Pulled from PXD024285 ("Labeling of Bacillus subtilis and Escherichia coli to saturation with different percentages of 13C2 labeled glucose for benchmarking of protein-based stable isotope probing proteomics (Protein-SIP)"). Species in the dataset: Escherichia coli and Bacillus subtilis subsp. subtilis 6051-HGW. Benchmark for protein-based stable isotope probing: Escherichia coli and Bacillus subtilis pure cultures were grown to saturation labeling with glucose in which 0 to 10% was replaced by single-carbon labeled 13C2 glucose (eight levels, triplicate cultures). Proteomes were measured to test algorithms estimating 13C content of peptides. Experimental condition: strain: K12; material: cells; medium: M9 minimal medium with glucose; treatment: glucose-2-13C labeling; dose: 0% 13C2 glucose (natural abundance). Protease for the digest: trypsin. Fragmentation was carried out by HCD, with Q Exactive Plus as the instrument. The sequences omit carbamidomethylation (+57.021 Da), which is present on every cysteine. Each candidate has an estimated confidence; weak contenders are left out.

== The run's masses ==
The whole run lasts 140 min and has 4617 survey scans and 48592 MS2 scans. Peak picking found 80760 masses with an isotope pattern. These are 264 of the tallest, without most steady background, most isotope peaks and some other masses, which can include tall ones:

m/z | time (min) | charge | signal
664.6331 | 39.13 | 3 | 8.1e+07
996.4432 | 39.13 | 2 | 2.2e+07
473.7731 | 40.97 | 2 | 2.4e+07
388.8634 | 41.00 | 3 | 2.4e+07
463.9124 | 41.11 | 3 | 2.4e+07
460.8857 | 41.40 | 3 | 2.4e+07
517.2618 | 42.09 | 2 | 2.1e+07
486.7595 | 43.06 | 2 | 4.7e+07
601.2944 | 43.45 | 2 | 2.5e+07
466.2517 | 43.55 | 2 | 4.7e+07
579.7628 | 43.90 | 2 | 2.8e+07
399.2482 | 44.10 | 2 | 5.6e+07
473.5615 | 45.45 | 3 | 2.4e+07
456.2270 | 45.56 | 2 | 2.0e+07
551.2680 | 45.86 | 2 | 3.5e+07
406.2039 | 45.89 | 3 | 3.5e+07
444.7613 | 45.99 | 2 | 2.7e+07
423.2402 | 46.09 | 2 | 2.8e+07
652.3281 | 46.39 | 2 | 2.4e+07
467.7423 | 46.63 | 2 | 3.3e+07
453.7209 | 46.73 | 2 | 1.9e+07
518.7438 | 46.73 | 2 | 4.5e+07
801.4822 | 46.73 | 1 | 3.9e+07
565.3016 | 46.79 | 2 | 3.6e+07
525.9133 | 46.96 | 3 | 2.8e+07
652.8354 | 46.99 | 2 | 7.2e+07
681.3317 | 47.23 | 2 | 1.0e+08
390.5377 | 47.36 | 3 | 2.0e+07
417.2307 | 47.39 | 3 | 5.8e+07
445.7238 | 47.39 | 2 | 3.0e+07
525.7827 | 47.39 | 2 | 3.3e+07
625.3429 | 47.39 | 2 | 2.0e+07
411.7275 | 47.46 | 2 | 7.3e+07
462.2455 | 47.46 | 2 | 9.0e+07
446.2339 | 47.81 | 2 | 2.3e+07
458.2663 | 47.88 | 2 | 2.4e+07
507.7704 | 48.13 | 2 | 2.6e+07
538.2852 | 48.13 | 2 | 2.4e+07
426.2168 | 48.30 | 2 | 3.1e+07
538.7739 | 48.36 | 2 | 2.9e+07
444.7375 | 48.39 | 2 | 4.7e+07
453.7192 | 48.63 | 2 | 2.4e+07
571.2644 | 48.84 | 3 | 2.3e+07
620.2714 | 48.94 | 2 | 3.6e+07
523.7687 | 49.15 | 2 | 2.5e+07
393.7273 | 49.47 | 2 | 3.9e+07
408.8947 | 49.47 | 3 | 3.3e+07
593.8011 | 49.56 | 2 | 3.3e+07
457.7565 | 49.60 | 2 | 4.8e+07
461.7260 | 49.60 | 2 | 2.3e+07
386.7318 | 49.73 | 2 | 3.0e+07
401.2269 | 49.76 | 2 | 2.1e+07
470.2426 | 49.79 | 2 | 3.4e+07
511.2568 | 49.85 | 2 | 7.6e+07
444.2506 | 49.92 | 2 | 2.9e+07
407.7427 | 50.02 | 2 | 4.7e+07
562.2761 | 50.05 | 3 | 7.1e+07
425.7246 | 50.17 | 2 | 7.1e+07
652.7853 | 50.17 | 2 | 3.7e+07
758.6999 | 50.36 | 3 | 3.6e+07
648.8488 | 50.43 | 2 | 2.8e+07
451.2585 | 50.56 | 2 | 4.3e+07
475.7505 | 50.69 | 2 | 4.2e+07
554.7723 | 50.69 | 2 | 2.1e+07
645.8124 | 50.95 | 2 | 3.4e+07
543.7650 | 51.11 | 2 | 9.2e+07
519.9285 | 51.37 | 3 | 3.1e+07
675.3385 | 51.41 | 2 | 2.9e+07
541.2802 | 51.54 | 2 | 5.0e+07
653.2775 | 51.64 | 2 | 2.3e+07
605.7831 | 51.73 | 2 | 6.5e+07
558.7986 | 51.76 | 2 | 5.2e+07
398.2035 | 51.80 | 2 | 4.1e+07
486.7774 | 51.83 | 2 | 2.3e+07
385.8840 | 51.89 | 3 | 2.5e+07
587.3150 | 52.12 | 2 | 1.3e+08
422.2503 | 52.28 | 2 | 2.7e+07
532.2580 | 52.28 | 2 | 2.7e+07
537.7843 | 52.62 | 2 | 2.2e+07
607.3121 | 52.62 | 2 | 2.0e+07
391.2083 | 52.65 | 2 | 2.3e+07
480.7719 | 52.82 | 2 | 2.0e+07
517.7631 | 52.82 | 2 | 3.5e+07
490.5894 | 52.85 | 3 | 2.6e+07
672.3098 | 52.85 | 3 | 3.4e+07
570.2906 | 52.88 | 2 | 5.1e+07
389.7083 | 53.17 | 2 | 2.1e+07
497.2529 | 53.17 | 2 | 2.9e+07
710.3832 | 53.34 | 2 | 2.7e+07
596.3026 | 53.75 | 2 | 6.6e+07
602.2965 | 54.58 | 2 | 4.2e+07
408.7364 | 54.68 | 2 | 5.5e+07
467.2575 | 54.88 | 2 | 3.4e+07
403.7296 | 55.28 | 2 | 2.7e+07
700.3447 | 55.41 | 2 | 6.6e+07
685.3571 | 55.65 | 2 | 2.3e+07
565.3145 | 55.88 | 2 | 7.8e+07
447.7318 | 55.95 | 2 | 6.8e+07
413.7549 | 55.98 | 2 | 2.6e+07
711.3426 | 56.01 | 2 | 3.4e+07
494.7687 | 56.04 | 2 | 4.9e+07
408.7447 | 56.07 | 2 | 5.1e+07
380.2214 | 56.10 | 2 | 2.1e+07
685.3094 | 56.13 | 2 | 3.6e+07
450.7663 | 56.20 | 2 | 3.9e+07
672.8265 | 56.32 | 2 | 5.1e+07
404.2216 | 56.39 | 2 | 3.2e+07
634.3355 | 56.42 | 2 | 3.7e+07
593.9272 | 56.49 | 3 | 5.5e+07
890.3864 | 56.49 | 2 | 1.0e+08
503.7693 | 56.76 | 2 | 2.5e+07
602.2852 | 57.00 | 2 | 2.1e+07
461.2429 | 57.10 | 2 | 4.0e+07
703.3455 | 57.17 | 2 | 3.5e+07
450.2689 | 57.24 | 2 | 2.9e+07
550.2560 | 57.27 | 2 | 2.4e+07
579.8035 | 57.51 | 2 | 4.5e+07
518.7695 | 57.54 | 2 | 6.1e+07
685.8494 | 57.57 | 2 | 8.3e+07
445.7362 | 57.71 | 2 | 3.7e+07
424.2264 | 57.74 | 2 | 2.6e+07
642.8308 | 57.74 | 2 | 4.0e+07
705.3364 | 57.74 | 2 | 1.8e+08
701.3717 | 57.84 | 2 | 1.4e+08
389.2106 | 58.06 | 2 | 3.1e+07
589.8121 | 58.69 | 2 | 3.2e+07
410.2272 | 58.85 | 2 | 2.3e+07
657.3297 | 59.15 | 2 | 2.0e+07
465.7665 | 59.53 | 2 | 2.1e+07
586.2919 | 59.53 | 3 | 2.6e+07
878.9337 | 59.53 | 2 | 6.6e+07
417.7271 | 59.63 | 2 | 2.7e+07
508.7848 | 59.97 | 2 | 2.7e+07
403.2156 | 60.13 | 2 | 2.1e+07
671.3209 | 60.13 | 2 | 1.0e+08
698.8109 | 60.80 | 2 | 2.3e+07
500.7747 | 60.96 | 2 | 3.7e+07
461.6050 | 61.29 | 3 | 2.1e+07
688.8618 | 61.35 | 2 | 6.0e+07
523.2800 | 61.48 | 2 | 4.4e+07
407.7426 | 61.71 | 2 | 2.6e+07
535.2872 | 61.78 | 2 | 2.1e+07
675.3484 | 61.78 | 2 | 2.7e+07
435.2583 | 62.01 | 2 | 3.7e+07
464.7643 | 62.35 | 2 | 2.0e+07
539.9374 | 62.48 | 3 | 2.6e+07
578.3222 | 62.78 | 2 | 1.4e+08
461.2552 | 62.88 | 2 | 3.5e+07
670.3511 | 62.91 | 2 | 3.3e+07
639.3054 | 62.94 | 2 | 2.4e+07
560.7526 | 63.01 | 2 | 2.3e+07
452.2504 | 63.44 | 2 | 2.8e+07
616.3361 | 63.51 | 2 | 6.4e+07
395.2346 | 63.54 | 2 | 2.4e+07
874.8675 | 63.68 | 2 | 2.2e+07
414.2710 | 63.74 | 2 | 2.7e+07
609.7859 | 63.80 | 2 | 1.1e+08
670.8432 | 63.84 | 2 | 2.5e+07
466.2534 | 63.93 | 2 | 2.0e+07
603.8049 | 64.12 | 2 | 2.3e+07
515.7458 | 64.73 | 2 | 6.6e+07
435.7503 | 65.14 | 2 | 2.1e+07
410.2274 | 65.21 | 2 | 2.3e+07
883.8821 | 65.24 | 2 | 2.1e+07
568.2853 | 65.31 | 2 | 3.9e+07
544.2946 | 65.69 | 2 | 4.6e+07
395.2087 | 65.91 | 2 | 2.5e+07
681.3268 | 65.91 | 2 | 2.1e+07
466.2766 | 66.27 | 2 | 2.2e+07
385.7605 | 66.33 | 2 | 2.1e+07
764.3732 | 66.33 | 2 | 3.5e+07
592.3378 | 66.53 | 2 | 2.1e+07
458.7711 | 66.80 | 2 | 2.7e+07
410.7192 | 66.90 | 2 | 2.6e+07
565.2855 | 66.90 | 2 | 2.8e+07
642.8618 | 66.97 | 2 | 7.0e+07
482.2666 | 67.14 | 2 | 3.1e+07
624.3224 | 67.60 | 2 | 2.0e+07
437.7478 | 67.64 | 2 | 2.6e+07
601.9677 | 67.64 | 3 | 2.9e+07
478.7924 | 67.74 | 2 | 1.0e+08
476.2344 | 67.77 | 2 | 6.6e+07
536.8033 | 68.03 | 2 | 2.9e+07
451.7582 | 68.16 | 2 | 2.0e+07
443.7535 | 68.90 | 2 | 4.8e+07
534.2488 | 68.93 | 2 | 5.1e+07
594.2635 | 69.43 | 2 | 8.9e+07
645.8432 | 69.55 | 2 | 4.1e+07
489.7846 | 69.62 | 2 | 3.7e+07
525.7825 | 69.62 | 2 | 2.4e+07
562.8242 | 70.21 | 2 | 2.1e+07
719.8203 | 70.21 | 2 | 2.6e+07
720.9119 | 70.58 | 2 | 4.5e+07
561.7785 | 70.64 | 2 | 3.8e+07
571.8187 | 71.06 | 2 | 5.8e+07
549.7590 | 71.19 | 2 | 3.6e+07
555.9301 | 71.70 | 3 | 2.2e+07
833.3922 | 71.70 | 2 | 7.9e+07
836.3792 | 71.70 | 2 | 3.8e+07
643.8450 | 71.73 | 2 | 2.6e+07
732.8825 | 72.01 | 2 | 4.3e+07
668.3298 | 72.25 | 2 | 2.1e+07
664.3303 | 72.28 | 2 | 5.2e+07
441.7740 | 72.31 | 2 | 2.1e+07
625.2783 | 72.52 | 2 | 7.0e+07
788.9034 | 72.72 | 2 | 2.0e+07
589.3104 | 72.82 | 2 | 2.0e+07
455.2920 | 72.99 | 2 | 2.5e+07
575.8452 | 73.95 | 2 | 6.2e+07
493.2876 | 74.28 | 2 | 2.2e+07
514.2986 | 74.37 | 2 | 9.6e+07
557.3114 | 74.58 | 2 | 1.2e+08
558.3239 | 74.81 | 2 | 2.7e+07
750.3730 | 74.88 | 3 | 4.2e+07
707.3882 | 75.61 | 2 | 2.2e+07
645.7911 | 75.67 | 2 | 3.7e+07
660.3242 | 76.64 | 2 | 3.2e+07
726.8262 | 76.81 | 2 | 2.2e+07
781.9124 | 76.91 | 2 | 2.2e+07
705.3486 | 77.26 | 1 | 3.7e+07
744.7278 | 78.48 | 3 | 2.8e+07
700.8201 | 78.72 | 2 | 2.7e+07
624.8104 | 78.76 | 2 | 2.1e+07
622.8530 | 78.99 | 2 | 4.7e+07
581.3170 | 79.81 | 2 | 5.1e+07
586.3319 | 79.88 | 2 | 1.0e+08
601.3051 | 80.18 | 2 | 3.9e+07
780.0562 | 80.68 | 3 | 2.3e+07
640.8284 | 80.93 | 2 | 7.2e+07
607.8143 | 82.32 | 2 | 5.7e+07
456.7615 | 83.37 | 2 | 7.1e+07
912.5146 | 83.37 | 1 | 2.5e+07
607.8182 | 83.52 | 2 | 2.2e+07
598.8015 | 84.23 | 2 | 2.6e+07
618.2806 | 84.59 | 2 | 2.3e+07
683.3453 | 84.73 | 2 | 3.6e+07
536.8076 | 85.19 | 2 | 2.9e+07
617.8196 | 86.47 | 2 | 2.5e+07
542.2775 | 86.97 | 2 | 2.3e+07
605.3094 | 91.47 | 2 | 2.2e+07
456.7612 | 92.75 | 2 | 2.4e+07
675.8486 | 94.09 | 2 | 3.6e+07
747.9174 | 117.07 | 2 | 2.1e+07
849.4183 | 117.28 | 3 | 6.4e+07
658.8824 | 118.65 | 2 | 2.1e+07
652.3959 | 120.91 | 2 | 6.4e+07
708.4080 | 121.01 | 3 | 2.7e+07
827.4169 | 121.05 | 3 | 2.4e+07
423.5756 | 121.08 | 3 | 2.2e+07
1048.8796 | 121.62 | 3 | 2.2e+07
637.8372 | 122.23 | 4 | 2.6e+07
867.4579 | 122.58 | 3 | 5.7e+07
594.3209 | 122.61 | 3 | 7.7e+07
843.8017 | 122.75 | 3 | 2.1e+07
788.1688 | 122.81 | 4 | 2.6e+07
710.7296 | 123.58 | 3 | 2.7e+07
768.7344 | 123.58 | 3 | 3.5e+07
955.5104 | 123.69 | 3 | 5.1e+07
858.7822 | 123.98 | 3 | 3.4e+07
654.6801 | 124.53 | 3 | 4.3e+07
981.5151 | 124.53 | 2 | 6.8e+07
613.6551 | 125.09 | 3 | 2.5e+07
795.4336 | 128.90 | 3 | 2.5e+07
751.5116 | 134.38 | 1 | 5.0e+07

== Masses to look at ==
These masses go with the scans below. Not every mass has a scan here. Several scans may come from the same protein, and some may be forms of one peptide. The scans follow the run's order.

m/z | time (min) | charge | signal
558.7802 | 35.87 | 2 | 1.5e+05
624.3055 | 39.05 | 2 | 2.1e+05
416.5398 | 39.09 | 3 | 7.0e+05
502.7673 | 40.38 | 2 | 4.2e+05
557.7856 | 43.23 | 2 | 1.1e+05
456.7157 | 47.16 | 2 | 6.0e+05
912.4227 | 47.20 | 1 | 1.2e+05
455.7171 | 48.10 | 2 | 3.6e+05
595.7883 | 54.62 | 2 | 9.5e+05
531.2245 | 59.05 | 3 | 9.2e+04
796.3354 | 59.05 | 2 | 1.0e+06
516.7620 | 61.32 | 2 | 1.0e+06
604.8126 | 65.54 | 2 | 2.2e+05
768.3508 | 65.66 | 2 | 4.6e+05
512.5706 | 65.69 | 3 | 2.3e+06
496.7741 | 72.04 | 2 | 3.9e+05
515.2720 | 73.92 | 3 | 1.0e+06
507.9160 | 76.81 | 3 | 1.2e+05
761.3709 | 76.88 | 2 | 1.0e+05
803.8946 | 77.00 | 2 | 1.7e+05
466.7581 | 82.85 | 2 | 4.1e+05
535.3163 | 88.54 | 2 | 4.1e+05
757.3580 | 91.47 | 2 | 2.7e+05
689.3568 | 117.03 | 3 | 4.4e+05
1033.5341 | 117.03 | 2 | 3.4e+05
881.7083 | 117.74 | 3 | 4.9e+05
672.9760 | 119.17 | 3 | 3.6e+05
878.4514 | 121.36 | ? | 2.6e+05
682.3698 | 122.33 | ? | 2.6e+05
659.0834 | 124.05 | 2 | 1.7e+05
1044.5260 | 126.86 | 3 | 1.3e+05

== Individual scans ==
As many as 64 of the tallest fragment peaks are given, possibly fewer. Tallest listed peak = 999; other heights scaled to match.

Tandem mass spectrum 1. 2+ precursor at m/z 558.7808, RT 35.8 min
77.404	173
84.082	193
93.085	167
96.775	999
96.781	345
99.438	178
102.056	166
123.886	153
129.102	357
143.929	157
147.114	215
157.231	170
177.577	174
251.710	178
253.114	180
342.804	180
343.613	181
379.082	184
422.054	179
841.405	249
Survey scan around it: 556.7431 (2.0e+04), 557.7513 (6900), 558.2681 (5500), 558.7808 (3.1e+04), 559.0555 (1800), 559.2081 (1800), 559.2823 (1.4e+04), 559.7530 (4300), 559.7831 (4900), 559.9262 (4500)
Peak assignments: none made
Hits: unassigned

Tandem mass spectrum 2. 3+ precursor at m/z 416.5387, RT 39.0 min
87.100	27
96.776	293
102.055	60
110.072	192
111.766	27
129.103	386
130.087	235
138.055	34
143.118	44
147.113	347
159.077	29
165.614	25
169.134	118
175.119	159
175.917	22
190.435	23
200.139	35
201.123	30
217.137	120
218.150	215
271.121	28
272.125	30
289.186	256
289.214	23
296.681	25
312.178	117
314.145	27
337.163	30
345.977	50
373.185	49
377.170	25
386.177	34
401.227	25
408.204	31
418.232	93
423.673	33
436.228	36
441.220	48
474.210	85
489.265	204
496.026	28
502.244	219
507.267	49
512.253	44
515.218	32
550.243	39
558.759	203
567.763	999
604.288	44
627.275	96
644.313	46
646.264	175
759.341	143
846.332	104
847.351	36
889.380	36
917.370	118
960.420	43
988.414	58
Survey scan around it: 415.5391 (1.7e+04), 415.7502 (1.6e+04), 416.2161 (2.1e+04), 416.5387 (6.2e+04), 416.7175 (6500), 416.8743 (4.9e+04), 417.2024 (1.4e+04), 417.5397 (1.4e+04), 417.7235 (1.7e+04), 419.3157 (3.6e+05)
Peak assignments: 567.763 is y11^2, 129.103 is y1-H2O, 147.113 is y1, 289.186 is y3, 130.087 is y1-NH3, 502.244 is y10^2, 218.150 is y2, 489.265 is y5, 558.759 is y11-H2O^2, 759.341 is b7, 217.137 is a2, 418.232 is y4, 474.210 is internal MRGE, 102.055 is immonium E, 441.220 is b4-NH3, 644.313 is b6, 604.288 is y6, 200.139 is y2-H2O, 201.123 is b3^2, 272.125 is internal AEA, 314.145 is b6-NH3^2, 401.227 is b3
Hits: {"IMRGEGDAEAAK": 0.99}

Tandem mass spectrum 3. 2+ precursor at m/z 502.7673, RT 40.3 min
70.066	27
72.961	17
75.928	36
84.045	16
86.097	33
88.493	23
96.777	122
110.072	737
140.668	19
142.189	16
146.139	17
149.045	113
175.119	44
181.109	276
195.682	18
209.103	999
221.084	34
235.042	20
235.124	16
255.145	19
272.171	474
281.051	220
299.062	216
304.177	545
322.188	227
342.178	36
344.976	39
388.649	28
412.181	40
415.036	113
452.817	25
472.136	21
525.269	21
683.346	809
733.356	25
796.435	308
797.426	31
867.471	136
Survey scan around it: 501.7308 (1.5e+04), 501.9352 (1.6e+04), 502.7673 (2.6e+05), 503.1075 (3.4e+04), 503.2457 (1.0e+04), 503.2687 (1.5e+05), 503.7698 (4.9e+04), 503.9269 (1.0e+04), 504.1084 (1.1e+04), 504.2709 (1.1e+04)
Peak assignments: 209.103 is b2, 683.346 is y6, 110.072 is immonium H, 304.177 is b3-H2O, 272.171 is y2, 796.435 is y7, 181.109 is a2, 322.188 is b3, 867.471 is y8, 175.119 is y1, 412.181 is internal PANE, 342.178 is y6^2, 86.097 is immonium L/I, 70.066 is immonium P, 733.356 is b7, 255.145 is y2-NH3, 84.045 is immonium E-H2O
Hits: {"HALPANEPR": 0.99}

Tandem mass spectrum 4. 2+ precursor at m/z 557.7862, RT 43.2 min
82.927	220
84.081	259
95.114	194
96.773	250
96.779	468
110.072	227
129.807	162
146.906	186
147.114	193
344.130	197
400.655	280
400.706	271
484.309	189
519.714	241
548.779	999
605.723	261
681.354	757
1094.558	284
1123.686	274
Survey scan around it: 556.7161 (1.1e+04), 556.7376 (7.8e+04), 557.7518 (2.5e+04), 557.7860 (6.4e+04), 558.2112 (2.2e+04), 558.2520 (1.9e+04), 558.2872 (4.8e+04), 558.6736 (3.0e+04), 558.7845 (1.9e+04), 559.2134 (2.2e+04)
Peak assignments: none made
Hits: unknown

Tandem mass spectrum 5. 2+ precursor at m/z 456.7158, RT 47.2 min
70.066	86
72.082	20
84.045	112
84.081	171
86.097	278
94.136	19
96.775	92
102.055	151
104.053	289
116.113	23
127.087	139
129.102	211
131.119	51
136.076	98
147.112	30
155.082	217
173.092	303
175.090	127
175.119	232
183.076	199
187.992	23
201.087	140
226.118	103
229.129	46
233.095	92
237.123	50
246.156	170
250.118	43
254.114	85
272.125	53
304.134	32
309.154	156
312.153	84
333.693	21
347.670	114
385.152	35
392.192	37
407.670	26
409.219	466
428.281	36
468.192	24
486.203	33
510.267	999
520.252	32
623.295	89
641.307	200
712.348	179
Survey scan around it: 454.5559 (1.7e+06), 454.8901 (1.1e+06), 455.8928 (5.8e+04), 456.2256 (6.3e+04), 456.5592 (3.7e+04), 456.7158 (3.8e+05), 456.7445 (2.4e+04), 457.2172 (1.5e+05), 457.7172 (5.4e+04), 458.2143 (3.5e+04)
Peak assignments: 510.267 is y4, 409.219 is y3, 173.092 is a2, 104.053 is immonium M, 175.119 is y1, 641.307 is y5, 183.076 is b2-H2O, 712.348 is y6, 246.156 is y2, 102.055 is a1, 201.087 is b2, 347.670 is y6-H2O^2, 84.045 is immonium E-H2O, 136.076 is immonium Y, 233.095 is internal MT, 623.295 is y5-H2O, 254.114 is b3-H2O, 312.153 is y5-H2O^2, 272.125 is b3, 229.129 is y2-NH3, 392.192 is y7^2, 385.152 is b4-H2O, 486.203 is b5-H2O, 304.134 is internal AMT
Hits: {"EAAMTYAR": 0.99}

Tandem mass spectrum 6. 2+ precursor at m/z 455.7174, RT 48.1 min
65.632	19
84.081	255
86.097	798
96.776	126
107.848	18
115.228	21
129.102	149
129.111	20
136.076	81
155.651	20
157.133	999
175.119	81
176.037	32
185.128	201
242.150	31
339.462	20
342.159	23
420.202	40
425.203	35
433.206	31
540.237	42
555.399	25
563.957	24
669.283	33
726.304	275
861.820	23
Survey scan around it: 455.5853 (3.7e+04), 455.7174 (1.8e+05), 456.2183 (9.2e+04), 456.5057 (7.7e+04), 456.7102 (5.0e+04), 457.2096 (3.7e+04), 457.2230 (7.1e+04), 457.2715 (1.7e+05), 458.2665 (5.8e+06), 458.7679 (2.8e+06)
Peak assignments: 157.133 is a2, 86.097 is immonium L/I, 726.304 is y6, 185.128 is b2, 136.076 is immonium Y, 175.119 is y1, 540.237 is y4, 420.202 is y7^2, 669.283 is y5, 242.150 is b3
Hits: {"ALGEDSYR": 0.99}

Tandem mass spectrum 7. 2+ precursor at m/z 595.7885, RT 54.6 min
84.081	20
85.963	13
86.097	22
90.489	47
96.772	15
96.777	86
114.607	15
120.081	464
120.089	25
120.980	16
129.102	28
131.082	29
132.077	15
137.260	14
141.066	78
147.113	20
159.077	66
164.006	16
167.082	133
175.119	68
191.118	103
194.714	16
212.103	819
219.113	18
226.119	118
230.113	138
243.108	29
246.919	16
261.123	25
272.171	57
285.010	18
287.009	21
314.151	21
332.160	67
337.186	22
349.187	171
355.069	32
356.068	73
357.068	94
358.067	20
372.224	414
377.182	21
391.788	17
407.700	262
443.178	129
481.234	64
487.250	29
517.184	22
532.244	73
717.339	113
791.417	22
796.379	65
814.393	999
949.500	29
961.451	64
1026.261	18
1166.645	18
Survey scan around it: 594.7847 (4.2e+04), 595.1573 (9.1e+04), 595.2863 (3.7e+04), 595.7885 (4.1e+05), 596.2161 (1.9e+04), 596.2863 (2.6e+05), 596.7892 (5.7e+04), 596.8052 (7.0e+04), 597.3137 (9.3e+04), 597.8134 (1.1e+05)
Peak assignments: 814.393 is y7, 212.103 is b3-H2O, 120.081 is immonium F, 372.224 is y3, 407.700 is y7^2, 349.187 is a4, 230.113 is b3, 443.178 is internal PTED, 226.119 is internal PQ, 717.339 is y6, 191.118 is internal AF-CO, 141.066 is b2-H2O, 159.077 is b2, 796.379 is y7-H2O, 481.234 is y8^2, 961.451 is y8, 487.250 is y4, 131.082 is a2, 129.102 is y1-H2O, 377.182 is b4, 84.081 is immonium K-NH3, 147.113 is y1, 219.113 is internal AF
Hits: {"ASAFPTEDPQK": 0.99}

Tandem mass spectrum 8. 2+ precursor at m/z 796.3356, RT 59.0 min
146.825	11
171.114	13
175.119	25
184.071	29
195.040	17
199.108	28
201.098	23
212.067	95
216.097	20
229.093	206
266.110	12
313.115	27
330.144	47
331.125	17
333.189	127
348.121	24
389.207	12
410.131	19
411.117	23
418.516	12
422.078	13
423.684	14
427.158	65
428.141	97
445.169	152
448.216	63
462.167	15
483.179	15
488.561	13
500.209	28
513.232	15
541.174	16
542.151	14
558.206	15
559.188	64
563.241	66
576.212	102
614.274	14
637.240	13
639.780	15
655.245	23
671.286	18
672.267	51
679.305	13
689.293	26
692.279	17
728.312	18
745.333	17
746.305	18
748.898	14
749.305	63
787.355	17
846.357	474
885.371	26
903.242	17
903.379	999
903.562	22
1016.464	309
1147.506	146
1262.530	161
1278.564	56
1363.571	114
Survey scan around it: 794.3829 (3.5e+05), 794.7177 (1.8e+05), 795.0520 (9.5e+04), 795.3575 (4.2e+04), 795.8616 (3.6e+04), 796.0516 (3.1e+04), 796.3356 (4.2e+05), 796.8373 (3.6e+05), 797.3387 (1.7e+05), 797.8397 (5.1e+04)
Peak assignments: 903.379 is y9, 846.357 is y8, 1016.464 is y10, 229.093 is b2, 1262.530 is y12, 445.169 is b4, 1147.506 is y11, 333.189 is y3, 1363.571 is y13, 576.212 is b5, 428.141 is b4-NH3, 212.067 is b2-NH3, 563.241 is y5, 427.158 is b4-H2O, 559.188 is b5-NH3, 448.216 is y4, 749.305 is y7, 672.267 is b6-NH3, 330.144 is b3, 313.115 is b3-NH3, 689.293 is b6, 885.371 is y9-H2O, 175.119 is y1, 348.121 is internal TDM, 201.098 is a2, 216.097 is internal NT, 671.286 is b6-H2O, 692.279 is y6, 331.125 is internal NTD, 462.167 is internal NTDM, 423.684 is y8^2, 171.114 is internal LG
Hits: {"NNTDMLGPGEDDTGR": 0.99}

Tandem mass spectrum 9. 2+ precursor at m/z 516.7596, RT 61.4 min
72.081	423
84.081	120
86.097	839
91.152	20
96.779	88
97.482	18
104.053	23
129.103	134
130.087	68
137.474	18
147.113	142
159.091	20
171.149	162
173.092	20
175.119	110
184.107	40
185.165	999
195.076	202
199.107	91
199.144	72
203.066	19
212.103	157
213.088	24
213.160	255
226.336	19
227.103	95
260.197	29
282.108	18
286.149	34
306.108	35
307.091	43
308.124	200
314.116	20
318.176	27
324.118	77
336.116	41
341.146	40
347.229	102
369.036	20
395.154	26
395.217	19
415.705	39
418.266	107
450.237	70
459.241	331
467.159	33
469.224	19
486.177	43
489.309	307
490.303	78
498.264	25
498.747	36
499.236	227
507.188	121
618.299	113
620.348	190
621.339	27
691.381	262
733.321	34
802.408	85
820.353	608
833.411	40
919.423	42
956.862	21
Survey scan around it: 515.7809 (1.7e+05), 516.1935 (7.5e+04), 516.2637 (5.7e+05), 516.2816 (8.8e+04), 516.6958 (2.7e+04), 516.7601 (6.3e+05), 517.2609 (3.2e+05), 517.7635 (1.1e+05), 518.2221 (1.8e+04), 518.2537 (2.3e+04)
Peak assignments: 185.165 is a2, 86.097 is immonium L/I, 820.353 is y6, 72.081 is immonium V, 213.160 is b2, 618.299 is y4, 175.119 is y1, 919.423 is y7, 733.321 is y5, 286.149 is y2-NH3, 159.091 is immonium W, 203.066 is internal SD
Hits: {"LVSDEWQR": 0.99}
Likely interfering peptide: NPEAMAASLK (2+, m/z 516.26): 147.113 is y1, 212.103 is b2, 260.197 is y2, 341.146 is b3, 347.229 is y3, 418.266 is y4, 691.381 is y7

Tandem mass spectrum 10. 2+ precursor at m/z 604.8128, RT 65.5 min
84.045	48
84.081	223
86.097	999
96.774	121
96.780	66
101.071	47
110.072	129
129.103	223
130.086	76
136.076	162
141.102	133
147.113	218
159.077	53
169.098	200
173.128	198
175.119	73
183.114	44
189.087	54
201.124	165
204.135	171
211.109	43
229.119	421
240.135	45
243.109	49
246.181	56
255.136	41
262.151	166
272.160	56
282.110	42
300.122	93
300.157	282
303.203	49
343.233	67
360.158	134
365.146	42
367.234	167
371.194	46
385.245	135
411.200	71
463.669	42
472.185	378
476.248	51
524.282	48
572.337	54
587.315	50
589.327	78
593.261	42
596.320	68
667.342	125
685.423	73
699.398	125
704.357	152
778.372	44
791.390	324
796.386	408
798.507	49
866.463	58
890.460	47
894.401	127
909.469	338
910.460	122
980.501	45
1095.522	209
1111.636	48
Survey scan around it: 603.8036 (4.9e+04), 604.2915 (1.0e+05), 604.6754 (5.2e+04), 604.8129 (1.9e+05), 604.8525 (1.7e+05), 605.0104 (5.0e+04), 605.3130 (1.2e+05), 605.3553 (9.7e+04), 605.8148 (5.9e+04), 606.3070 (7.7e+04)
Peak assignments: 86.097 is immonium L/I, 229.119 is b2, 796.386 is y7, 909.469 is y8, 300.157 is b3, 129.103 is y1-H2O, 84.081 is immonium K-NH3, 147.113 is y1, 204.135 is y2, 201.124 is a2, 136.076 is immonium Y, 667.342 is y6, 130.086 is y1-NH3, 272.160 is a3, 303.203 is y3, 84.045 is immonium E-H2O, 980.501 is y9, 778.372 is y7-H2O, 211.109 is b2-H2O, 365.146 is internal SNY
Hits: {"LN(deam)AIESNYVGK": 0.99}

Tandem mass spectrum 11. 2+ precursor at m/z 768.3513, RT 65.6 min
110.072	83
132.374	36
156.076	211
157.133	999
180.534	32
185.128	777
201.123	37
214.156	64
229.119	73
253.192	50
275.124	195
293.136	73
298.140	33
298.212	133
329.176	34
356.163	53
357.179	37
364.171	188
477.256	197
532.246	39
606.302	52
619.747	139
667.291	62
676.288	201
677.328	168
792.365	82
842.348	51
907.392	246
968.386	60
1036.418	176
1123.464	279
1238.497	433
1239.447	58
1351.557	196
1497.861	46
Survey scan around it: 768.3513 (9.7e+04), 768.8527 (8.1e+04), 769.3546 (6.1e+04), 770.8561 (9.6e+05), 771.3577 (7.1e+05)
Peak assignments: 157.133 is a2, 185.128 is b2, 1238.497 is y11, 1123.464 is y10, 907.392 is y8, 156.076 is y1, 676.288 is y12^2, 477.256 is y4, 1351.557 is y12, 275.124 is y2-H2O, 364.171 is y3, 1036.418 is y9, 677.328 is y6, 619.747 is y11^2, 298.212 is b3, 110.072 is immonium H, 792.365 is y7, 293.136 is y2, 229.119 is internal LD, 667.291 is y12-H2O^2, 606.302 is y5, 201.123 is internal LD-CO
Hits: {"AILDSEDDAELAHH": 0.99}

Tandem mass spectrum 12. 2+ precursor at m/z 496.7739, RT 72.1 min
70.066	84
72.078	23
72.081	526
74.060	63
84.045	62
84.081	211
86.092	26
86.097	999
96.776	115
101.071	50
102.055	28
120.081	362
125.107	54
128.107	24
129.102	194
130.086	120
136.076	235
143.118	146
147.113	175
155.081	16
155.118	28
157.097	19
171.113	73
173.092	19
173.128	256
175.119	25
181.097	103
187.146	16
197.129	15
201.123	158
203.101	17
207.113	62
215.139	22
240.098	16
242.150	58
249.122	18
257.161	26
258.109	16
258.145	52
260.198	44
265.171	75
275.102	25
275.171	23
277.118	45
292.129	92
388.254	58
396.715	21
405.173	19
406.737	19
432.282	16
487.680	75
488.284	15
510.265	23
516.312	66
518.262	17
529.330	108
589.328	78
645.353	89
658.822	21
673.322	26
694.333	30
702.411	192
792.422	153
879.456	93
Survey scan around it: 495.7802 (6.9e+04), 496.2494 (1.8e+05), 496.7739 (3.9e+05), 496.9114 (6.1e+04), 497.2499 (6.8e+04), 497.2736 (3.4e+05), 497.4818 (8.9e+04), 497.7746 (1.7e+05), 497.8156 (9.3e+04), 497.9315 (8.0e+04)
Peak assignments: 86.097 is immonium L/I, 120.081 is immonium F, 173.128 is a2, 84.081 is immonium K-NH3, 129.102 is y1-H2O, 147.113 is y1, 201.123 is b2, 792.422 is y6, 130.086 is y1-NH3, 879.456 is y7, 645.353 is y5, 516.312 is y4, 84.045 is immonium E-H2O, 242.150 is internal QL, 388.254 is y3, 258.145 is y2-NH3, 101.071 is immonium Q, 277.118 is internal FE, 102.055 is immonium E, 257.161 is y2-H2O, 275.171 is y2, 396.715 is y6^2, 405.173 is internal FEQ, 249.122 is internal FE-CO, 518.262 is internal FEQL, 240.098 is internal EQ-H2O, 258.109 is internal EQ
Hits: {"LSFEQLQK": 0.99}

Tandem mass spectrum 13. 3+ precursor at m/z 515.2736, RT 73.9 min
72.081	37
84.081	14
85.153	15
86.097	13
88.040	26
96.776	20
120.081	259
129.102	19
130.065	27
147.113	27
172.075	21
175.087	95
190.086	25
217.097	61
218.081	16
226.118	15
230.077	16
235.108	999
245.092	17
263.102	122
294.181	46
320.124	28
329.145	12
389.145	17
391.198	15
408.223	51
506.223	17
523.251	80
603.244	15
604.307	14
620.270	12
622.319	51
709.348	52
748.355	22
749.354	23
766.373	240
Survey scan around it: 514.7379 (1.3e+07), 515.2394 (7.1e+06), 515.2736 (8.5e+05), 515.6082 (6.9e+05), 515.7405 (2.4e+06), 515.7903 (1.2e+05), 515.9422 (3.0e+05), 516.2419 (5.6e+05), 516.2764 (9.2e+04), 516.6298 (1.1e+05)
Peak assignments: 72.081 is immonium V, 604.307 is y5, 86.097 is immonium L/I
Hits: {"SSAASIPLNVEAQTR": 0.60}
Likely interfering peptide: DFGSVDNFK (2+, m/z 514.74): 147.113 is y1, 263.102 is b2, 294.181 is y2, 320.124 is b3, 408.223 is y3, 506.223 is b5, 523.251 is y4, 622.319 is y5, 709.348 is y6, 766.373 is y7

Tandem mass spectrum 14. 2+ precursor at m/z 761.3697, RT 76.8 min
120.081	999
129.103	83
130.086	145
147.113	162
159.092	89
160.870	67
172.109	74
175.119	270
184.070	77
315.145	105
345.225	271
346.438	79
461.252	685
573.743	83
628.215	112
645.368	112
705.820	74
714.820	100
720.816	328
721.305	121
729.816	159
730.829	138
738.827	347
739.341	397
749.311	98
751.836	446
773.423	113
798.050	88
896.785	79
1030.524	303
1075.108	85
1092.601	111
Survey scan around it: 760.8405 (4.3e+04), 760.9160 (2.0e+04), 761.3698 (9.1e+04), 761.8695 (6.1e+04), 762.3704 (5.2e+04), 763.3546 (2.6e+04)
Peak assignments: 120.081 is immonium F, 461.252 is y3, 1030.524 is y8, 147.113 is y1, 130.086 is y1-NH3, 773.423 is y6, 645.368 is y5, 315.145 is internal WQ, 749.311 is b7, 159.092 is immonium W, 129.103 is y1-H2O
Hits: {"AGFSEEQQAIWQK": 0.90}

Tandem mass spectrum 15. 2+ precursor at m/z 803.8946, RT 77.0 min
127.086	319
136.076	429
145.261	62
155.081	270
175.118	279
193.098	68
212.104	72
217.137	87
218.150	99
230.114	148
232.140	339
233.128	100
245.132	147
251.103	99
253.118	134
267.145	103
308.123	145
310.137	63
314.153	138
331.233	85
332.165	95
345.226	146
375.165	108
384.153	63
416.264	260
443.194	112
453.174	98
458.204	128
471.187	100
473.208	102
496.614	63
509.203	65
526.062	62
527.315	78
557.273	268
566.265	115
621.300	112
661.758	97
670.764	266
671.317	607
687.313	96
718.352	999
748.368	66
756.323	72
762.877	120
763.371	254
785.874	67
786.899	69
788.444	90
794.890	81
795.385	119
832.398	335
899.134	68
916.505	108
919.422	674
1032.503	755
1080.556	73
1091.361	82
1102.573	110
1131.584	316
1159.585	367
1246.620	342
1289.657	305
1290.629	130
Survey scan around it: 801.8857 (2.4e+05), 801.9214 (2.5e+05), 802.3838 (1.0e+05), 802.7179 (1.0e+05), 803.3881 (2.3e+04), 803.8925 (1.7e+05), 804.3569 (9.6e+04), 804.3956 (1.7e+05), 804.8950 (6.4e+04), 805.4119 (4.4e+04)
Peak assignments: 718.352 is y6, 1032.503 is y9, 919.422 is y8, 136.076 is immonium Y, 1246.620 is b12, 832.398 is y7, 127.086 is a2, 1131.584 is y10, 1289.657 is y12, 175.118 is y1, 155.081 is b2, 557.273 is b6-H2O, 458.204 is b5-H2O, 795.385 is parent-NH3^2, 621.300 is y5, 375.165 is b4, 794.890 is parent-H2O^2, 212.104 is internal NP
Hits: {"GPYGTVLSNPPYGER": 0.99}
Likely interfering peptide: AGTMSGGEQQMLAIGR (2+, m/z 803.88): 230.114 is b3, 232.140 is y2, 345.226 is y3, 416.264 is y4, 788.444 is y7, 916.505 is y8, 1102.573 is y10, 1159.585 is y11

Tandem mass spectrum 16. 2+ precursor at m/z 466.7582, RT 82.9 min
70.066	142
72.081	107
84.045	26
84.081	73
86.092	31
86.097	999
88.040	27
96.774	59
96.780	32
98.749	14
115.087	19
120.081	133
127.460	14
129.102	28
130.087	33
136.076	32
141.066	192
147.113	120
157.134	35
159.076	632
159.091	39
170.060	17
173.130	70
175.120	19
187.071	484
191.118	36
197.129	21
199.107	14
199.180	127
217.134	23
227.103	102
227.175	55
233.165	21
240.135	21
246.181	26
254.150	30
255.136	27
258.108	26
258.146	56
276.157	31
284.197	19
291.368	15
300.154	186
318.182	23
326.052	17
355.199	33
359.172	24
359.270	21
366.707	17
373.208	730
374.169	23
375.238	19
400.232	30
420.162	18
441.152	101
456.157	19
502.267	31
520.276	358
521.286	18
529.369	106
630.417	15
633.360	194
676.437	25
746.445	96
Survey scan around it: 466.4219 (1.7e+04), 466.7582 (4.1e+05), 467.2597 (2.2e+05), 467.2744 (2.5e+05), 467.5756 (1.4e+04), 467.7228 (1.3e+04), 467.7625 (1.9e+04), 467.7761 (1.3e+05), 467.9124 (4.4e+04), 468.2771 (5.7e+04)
Peak assignments: 86.097 is immonium L/I, 373.208 is y3, 159.076 is a2, 187.071 is b2, 520.276 is y4, 633.360 is y5, 300.154 is b3, 70.066 is immonium P, 120.081 is immonium F, 199.180 is internal LL-CO, 147.113 is y1, 227.103 is internal PE, 746.445 is y6, 84.081 is immonium K-NH3, 258.146 is y2-H2O, 227.175 is internal LL, 130.087 is y1-NH3, 355.199 is y3-H2O, 502.267 is y4-H2O, 276.157 is y2, 129.102 is y1-H2O, 88.040 is a1, 84.045 is immonium E-H2O, 374.169 is internal FPE, 199.107 is internal PE-CO
Hits: {"DALLFPEK": 0.99}

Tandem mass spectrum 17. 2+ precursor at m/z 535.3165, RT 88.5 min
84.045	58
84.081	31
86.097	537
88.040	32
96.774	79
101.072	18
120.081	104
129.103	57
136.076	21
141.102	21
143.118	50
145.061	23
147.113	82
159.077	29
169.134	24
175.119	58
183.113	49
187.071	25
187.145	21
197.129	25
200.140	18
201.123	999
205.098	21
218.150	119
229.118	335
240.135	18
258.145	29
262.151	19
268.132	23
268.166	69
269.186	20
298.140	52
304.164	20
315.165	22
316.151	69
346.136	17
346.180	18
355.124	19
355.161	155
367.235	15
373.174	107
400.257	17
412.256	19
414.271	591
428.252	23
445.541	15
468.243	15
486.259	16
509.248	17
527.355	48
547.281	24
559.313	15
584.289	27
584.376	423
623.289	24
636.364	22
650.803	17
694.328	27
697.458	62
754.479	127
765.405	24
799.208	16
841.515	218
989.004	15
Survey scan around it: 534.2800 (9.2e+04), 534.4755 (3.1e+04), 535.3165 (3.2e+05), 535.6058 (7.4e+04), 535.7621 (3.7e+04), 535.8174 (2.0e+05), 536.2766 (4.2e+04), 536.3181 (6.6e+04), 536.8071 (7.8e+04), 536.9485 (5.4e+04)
Peak assignments: 201.123 is a2, 414.271 is y4, 86.097 is immonium L/I, 584.376 is y6, 229.118 is b2, 841.515 is y9, 355.161 is b4-H2O, 754.479 is y8, 218.150 is y2, 373.174 is b4, 147.113 is y1, 268.166 is internal GIP, 316.151 is b3, 697.458 is y7, 129.103 is y1-H2O, 298.140 is b3-H2O, 527.355 is y5, 88.040 is a1, 84.081 is immonium K-NH3, 258.145 is internal LSG, 197.129 is internal PV, 169.134 is internal PV-CO, 145.061 is internal SG, 315.165 is internal SGIG, 412.256 is y9-H2O^2, 200.140 is y2-H2O, 240.135 is internal LSG-H2O, 486.259 is b5, 468.243 is b5-H2O, 367.235 is internal GIPV
Hits: {"DLSGIGIPVAK": 0.99}

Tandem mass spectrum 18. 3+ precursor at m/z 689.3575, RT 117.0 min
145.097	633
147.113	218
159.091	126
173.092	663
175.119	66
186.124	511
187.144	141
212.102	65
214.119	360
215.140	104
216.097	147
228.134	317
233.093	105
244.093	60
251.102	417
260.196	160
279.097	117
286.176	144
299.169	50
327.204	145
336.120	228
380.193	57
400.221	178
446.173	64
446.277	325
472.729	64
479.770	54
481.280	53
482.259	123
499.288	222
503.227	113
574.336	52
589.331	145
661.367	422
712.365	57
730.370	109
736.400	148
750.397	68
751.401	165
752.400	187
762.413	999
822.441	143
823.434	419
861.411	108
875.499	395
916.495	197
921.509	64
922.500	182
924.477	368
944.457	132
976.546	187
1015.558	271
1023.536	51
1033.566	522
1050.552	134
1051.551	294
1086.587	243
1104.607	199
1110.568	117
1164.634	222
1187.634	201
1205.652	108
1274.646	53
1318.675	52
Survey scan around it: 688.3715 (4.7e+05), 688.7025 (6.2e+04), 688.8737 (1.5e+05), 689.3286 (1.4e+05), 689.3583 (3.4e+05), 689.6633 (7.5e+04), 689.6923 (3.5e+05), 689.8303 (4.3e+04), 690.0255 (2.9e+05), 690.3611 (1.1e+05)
Peak assignments: 762.413 is y6, 173.092 is b2, 145.097 is a2, 1033.566 is y9, 186.124 is internal NV-CO, 661.367 is y5, 875.499 is y7, 214.119 is internal NV, 446.277 is y3, 228.134 is internal LN, 1015.558 is y9-H2O, 1086.587 is y10-H2O, 499.288 is b5, 147.113 is y1, 1187.634 is y11-H2O, 1104.607 is y10, 976.546 is y8, 400.221 is b4, 260.196 is y2, 216.097 is internal SQ, 327.204 is internal LNV, 286.176 is b3, 187.144 is internal TL-CO, 944.457 is b10-H2O, 159.091 is immonium W, 482.259 is b5-NH3, 503.227 is internal TSQW, 730.370 is b8, 861.411 is b9, 1205.652 is y11, 215.140 is internal TL, 712.365 is y13^2, 479.770 is y8-H2O^2, 481.280 is b5-H2O, 1318.675 is y12-H2O, 574.336 is y4, 299.169 is internal ALN
Hits: {"TALNVSGSMTAGTLTSQWLK": 0.99}
Likely interfering peptide: DYGVGSDVYSVTSFTELAR (3+, m/z 689.33): 175.119 is y1, 279.097 is b2, 336.120 is b3, 589.331 is y5, 736.400 is y6, 823.434 is y7, 924.477 is y8

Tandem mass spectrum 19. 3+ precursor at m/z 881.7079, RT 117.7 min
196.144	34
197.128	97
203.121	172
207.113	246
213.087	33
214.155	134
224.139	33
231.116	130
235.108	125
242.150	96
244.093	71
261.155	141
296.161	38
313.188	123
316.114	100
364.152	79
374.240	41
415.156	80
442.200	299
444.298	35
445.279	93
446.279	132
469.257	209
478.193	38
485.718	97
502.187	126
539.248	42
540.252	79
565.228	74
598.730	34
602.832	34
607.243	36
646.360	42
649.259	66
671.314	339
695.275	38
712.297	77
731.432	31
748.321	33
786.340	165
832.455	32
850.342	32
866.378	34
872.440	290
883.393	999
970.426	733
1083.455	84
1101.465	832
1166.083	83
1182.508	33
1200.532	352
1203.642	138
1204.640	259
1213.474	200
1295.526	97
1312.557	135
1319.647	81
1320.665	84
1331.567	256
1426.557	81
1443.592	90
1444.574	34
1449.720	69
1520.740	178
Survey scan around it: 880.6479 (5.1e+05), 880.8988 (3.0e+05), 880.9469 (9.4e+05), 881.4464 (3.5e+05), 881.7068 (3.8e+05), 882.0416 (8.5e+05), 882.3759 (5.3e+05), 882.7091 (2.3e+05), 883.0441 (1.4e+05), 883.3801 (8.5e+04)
Peak assignments: 883.393 is y7, 1101.465 is y9, 970.426 is y8, 1200.532 is y10, 671.314 is y5, 442.200 is y7^2, 1331.567 is y11, 207.113 is a2, 469.257 is y3, 1213.474 is b11, 203.121 is internal VM-CO, 786.340 is y6, 1312.557 is b12, 231.116 is internal VM, 235.108 is b2, 485.718 is y8^2, 1295.526 is b12-NH3, 1443.592 is b13, 1083.455 is y19^2, 1426.557 is b13-NH3, 415.156 is internal GNQD, 364.152 is b3, 712.297 is b6, 565.228 is b5, 244.093 is internal EN, 478.193 is b4, 695.275 is b6-NH3, 866.378 is y7-NH3, 1182.508 is y10-H2O, 213.087 is internal PD
Hits: {"AYENSFSGNQDVMVMSPDSDFFR": 0.99}

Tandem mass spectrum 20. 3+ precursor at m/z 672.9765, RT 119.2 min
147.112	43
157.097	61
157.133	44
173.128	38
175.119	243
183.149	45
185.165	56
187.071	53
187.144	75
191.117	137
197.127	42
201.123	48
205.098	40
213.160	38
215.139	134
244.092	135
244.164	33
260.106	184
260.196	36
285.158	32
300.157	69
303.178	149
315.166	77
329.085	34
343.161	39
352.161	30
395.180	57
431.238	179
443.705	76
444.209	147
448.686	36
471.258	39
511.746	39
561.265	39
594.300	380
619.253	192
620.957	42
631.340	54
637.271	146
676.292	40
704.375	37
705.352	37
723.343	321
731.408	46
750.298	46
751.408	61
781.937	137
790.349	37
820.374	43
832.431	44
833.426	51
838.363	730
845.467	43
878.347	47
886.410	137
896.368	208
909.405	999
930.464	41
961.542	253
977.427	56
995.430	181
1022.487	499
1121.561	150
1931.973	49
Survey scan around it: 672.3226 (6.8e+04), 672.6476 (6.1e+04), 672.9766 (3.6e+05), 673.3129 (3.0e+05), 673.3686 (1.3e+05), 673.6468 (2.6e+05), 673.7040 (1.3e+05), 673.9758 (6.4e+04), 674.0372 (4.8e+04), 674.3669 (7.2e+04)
Peak assignments: 909.405 is y7, 838.363 is y6, 1022.487 is y8, 594.300 is y4, 723.343 is y5, 175.119 is y1, 896.368 is b8, 619.253 is b6-H2O, 260.106 is internal MQ, 995.430 is b9, 431.238 is y3, 1121.561 is y9, 303.178 is y2, 637.271 is b6, 191.117 is a2, 300.157 is internal LAD, 185.165 is internal VL-CO, 977.427 is b9-H2O, 187.071 is internal EG, 878.347 is b8-H2O, 750.298 is b7-H2O, 820.374 is y6-H2O, 511.746 is y8^2, 213.160 is internal VL
Hits: {"FATEGMMQVLADEYQQR": 0.99}

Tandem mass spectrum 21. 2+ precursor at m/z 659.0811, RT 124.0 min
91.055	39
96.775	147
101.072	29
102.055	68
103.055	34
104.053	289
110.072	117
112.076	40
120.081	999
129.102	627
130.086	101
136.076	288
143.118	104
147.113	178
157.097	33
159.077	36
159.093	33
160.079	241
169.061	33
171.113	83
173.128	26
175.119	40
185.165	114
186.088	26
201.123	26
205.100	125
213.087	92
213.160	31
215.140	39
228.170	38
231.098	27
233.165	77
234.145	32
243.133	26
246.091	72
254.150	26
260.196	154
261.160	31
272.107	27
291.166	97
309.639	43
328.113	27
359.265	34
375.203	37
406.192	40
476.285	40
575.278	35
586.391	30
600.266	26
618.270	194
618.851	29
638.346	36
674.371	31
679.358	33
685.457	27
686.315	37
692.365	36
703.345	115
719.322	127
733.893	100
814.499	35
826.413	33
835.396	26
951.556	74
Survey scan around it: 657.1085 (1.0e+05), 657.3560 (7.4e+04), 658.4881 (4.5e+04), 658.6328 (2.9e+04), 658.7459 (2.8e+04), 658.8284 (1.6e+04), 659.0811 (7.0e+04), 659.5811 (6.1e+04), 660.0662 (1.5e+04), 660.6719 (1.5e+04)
Peak assignments: none made
Hits: unidentified

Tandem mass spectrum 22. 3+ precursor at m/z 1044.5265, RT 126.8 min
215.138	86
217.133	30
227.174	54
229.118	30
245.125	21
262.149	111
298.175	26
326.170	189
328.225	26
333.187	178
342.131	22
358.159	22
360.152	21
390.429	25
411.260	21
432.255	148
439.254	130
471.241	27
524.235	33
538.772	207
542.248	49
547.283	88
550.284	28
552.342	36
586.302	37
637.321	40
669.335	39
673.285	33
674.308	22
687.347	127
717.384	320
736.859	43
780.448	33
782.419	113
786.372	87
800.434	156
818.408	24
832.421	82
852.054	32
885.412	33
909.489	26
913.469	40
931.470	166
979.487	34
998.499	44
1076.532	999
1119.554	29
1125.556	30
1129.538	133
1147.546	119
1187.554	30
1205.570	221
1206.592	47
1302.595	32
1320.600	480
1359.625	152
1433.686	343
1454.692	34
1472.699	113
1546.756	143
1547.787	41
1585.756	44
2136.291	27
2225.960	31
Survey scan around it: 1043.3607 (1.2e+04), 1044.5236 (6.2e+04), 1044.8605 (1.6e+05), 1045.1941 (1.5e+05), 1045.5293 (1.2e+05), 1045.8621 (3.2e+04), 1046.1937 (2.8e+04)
Peak assignments: 1076.532 is y10, 1320.600 is y12, 1433.686 is y13, 717.384 is y7, 1205.570 is y11, 538.772 is y10^2, 326.170 is internal PDL, 333.187 is y3, 931.470 is b8, 800.434 is b7, 1359.625 is b12, 432.255 is y4, 1546.756 is y14, 1129.538 is b10-H2O, 439.254 is internal PDLL, 687.347 is b6, 1147.546 is b10, 782.419 is b7-H2O, 1472.699 is b13, 262.149 is y2, 547.283 is y5, 215.138 is b2, 832.421 is y8, 227.174 is internal LL, 913.469 is b8-H2O, 669.335 is b6-H2O, 979.487 is y9, 1454.692 is b13-H2O, 1302.595 is y12-H2O, 1187.554 is y11-H2O, 229.118 is internal DL, 1119.554 is a10, 471.241 is internal ILDE, 328.225 is b3, 342.131 is internal EPD, 358.159 is internal LDE, 245.125 is y2-NH3, 360.152 is internal PFD
Hits: {"TLLCQALMSEPDLLILDEPFDGLDVASR": 0.99}

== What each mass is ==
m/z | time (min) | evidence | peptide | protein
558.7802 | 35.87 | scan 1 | unknown | -
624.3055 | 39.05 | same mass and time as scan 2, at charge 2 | IMRGEGDAEAAK | hflC
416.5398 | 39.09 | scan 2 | IMRGEGDAEAAK | hflC
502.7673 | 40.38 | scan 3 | HALPANEPR | modF
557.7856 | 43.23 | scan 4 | unknown | -
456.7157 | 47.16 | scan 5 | EAAMTYAR | yciK
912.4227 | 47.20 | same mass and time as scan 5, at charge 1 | EAAMTYAR | yciK
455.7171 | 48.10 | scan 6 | ALGEDSYR | yacC
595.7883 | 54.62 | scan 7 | ASAFPTEDPQK | yciK
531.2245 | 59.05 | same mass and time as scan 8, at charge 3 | NNTDMLGPGEDDTGR | modF
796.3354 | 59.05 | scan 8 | NNTDMLGPGEDDTGR | modF
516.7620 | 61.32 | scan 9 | LVSDEWQR | modF
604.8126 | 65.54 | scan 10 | LN(deam)AIESNYVGK | tcyP
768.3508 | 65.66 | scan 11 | AILDSEDDAELAHH | tcyP
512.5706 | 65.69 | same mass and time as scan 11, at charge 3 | AILDSEDDAELAHH | tcyP
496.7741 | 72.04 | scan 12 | LSFEQLQK | modF
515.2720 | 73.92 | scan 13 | SSAASIPLNVEAQTR (uncertain) | tcyP, if the peptide is right
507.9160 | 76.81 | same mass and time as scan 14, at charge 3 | AGFSEEQQAIWQK | selB
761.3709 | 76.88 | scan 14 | AGFSEEQQAIWQK | selB
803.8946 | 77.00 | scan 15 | GPYGTVLSNPPYGER | rlmL
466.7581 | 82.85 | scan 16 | DALLFPEK | selB
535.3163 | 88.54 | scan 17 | DLSGIGIPVAK | yacC
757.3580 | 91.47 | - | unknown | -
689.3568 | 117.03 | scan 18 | TALNVSGSMTAGTLTSQWLK | tcyP
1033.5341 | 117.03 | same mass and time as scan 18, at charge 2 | TALNVSGSMTAGTLTSQWLK | tcyP
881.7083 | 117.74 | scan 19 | AYENSFSGNQDVMVMSPDSDFFR | hflC
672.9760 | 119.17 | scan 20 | FATEGMMQVLADEYQQR | yciK
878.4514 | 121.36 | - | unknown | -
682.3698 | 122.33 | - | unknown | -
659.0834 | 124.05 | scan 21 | unknown | -
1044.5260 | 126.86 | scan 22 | TLLCQALMSEPDLLILDEPFDGLDVASR | modF

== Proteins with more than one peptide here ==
- Scans 2 and 19: 2 peptides of Modulator of FtsH protease HflC (hflC, P0ABC5). These scans cover residues 270-281 and 302-324 of its 334 residues.
- Scans 3, 8, 9, 12 and 22: 5 peptides of ABC transporter ATP-binding protein ModF (modF, P31060). These scans cover residues 70-100, 144-171 and 252-260 of its 490 residues.
- Scans 5, 7 and 20: 3 peptides of Uncharacterized oxidoreductase YciK (yciK, P31808). These scans cover residues 27-34, 170-186 and 203-213 of its 252 residues.
- Scans 6 and 17: 2 peptides of Uncharacterized protein YacC (yacC, P0AA95). These scans cover residues 80-98 of its 115 residues.
- Scans 10, 11 and 18: 3 peptides of L-cystine transporter TcyP (tcyP, P77529). These scans cover residues 147-157, 426-445 and 450-463 of its 463 residues. Scan 13 may belong here too.
- Scans 14 and 16: 2 peptides of Selenocysteine-specific elongation factor (selB, P14081). These scans cover residues 485-497 and 607-614 of its 614 residues.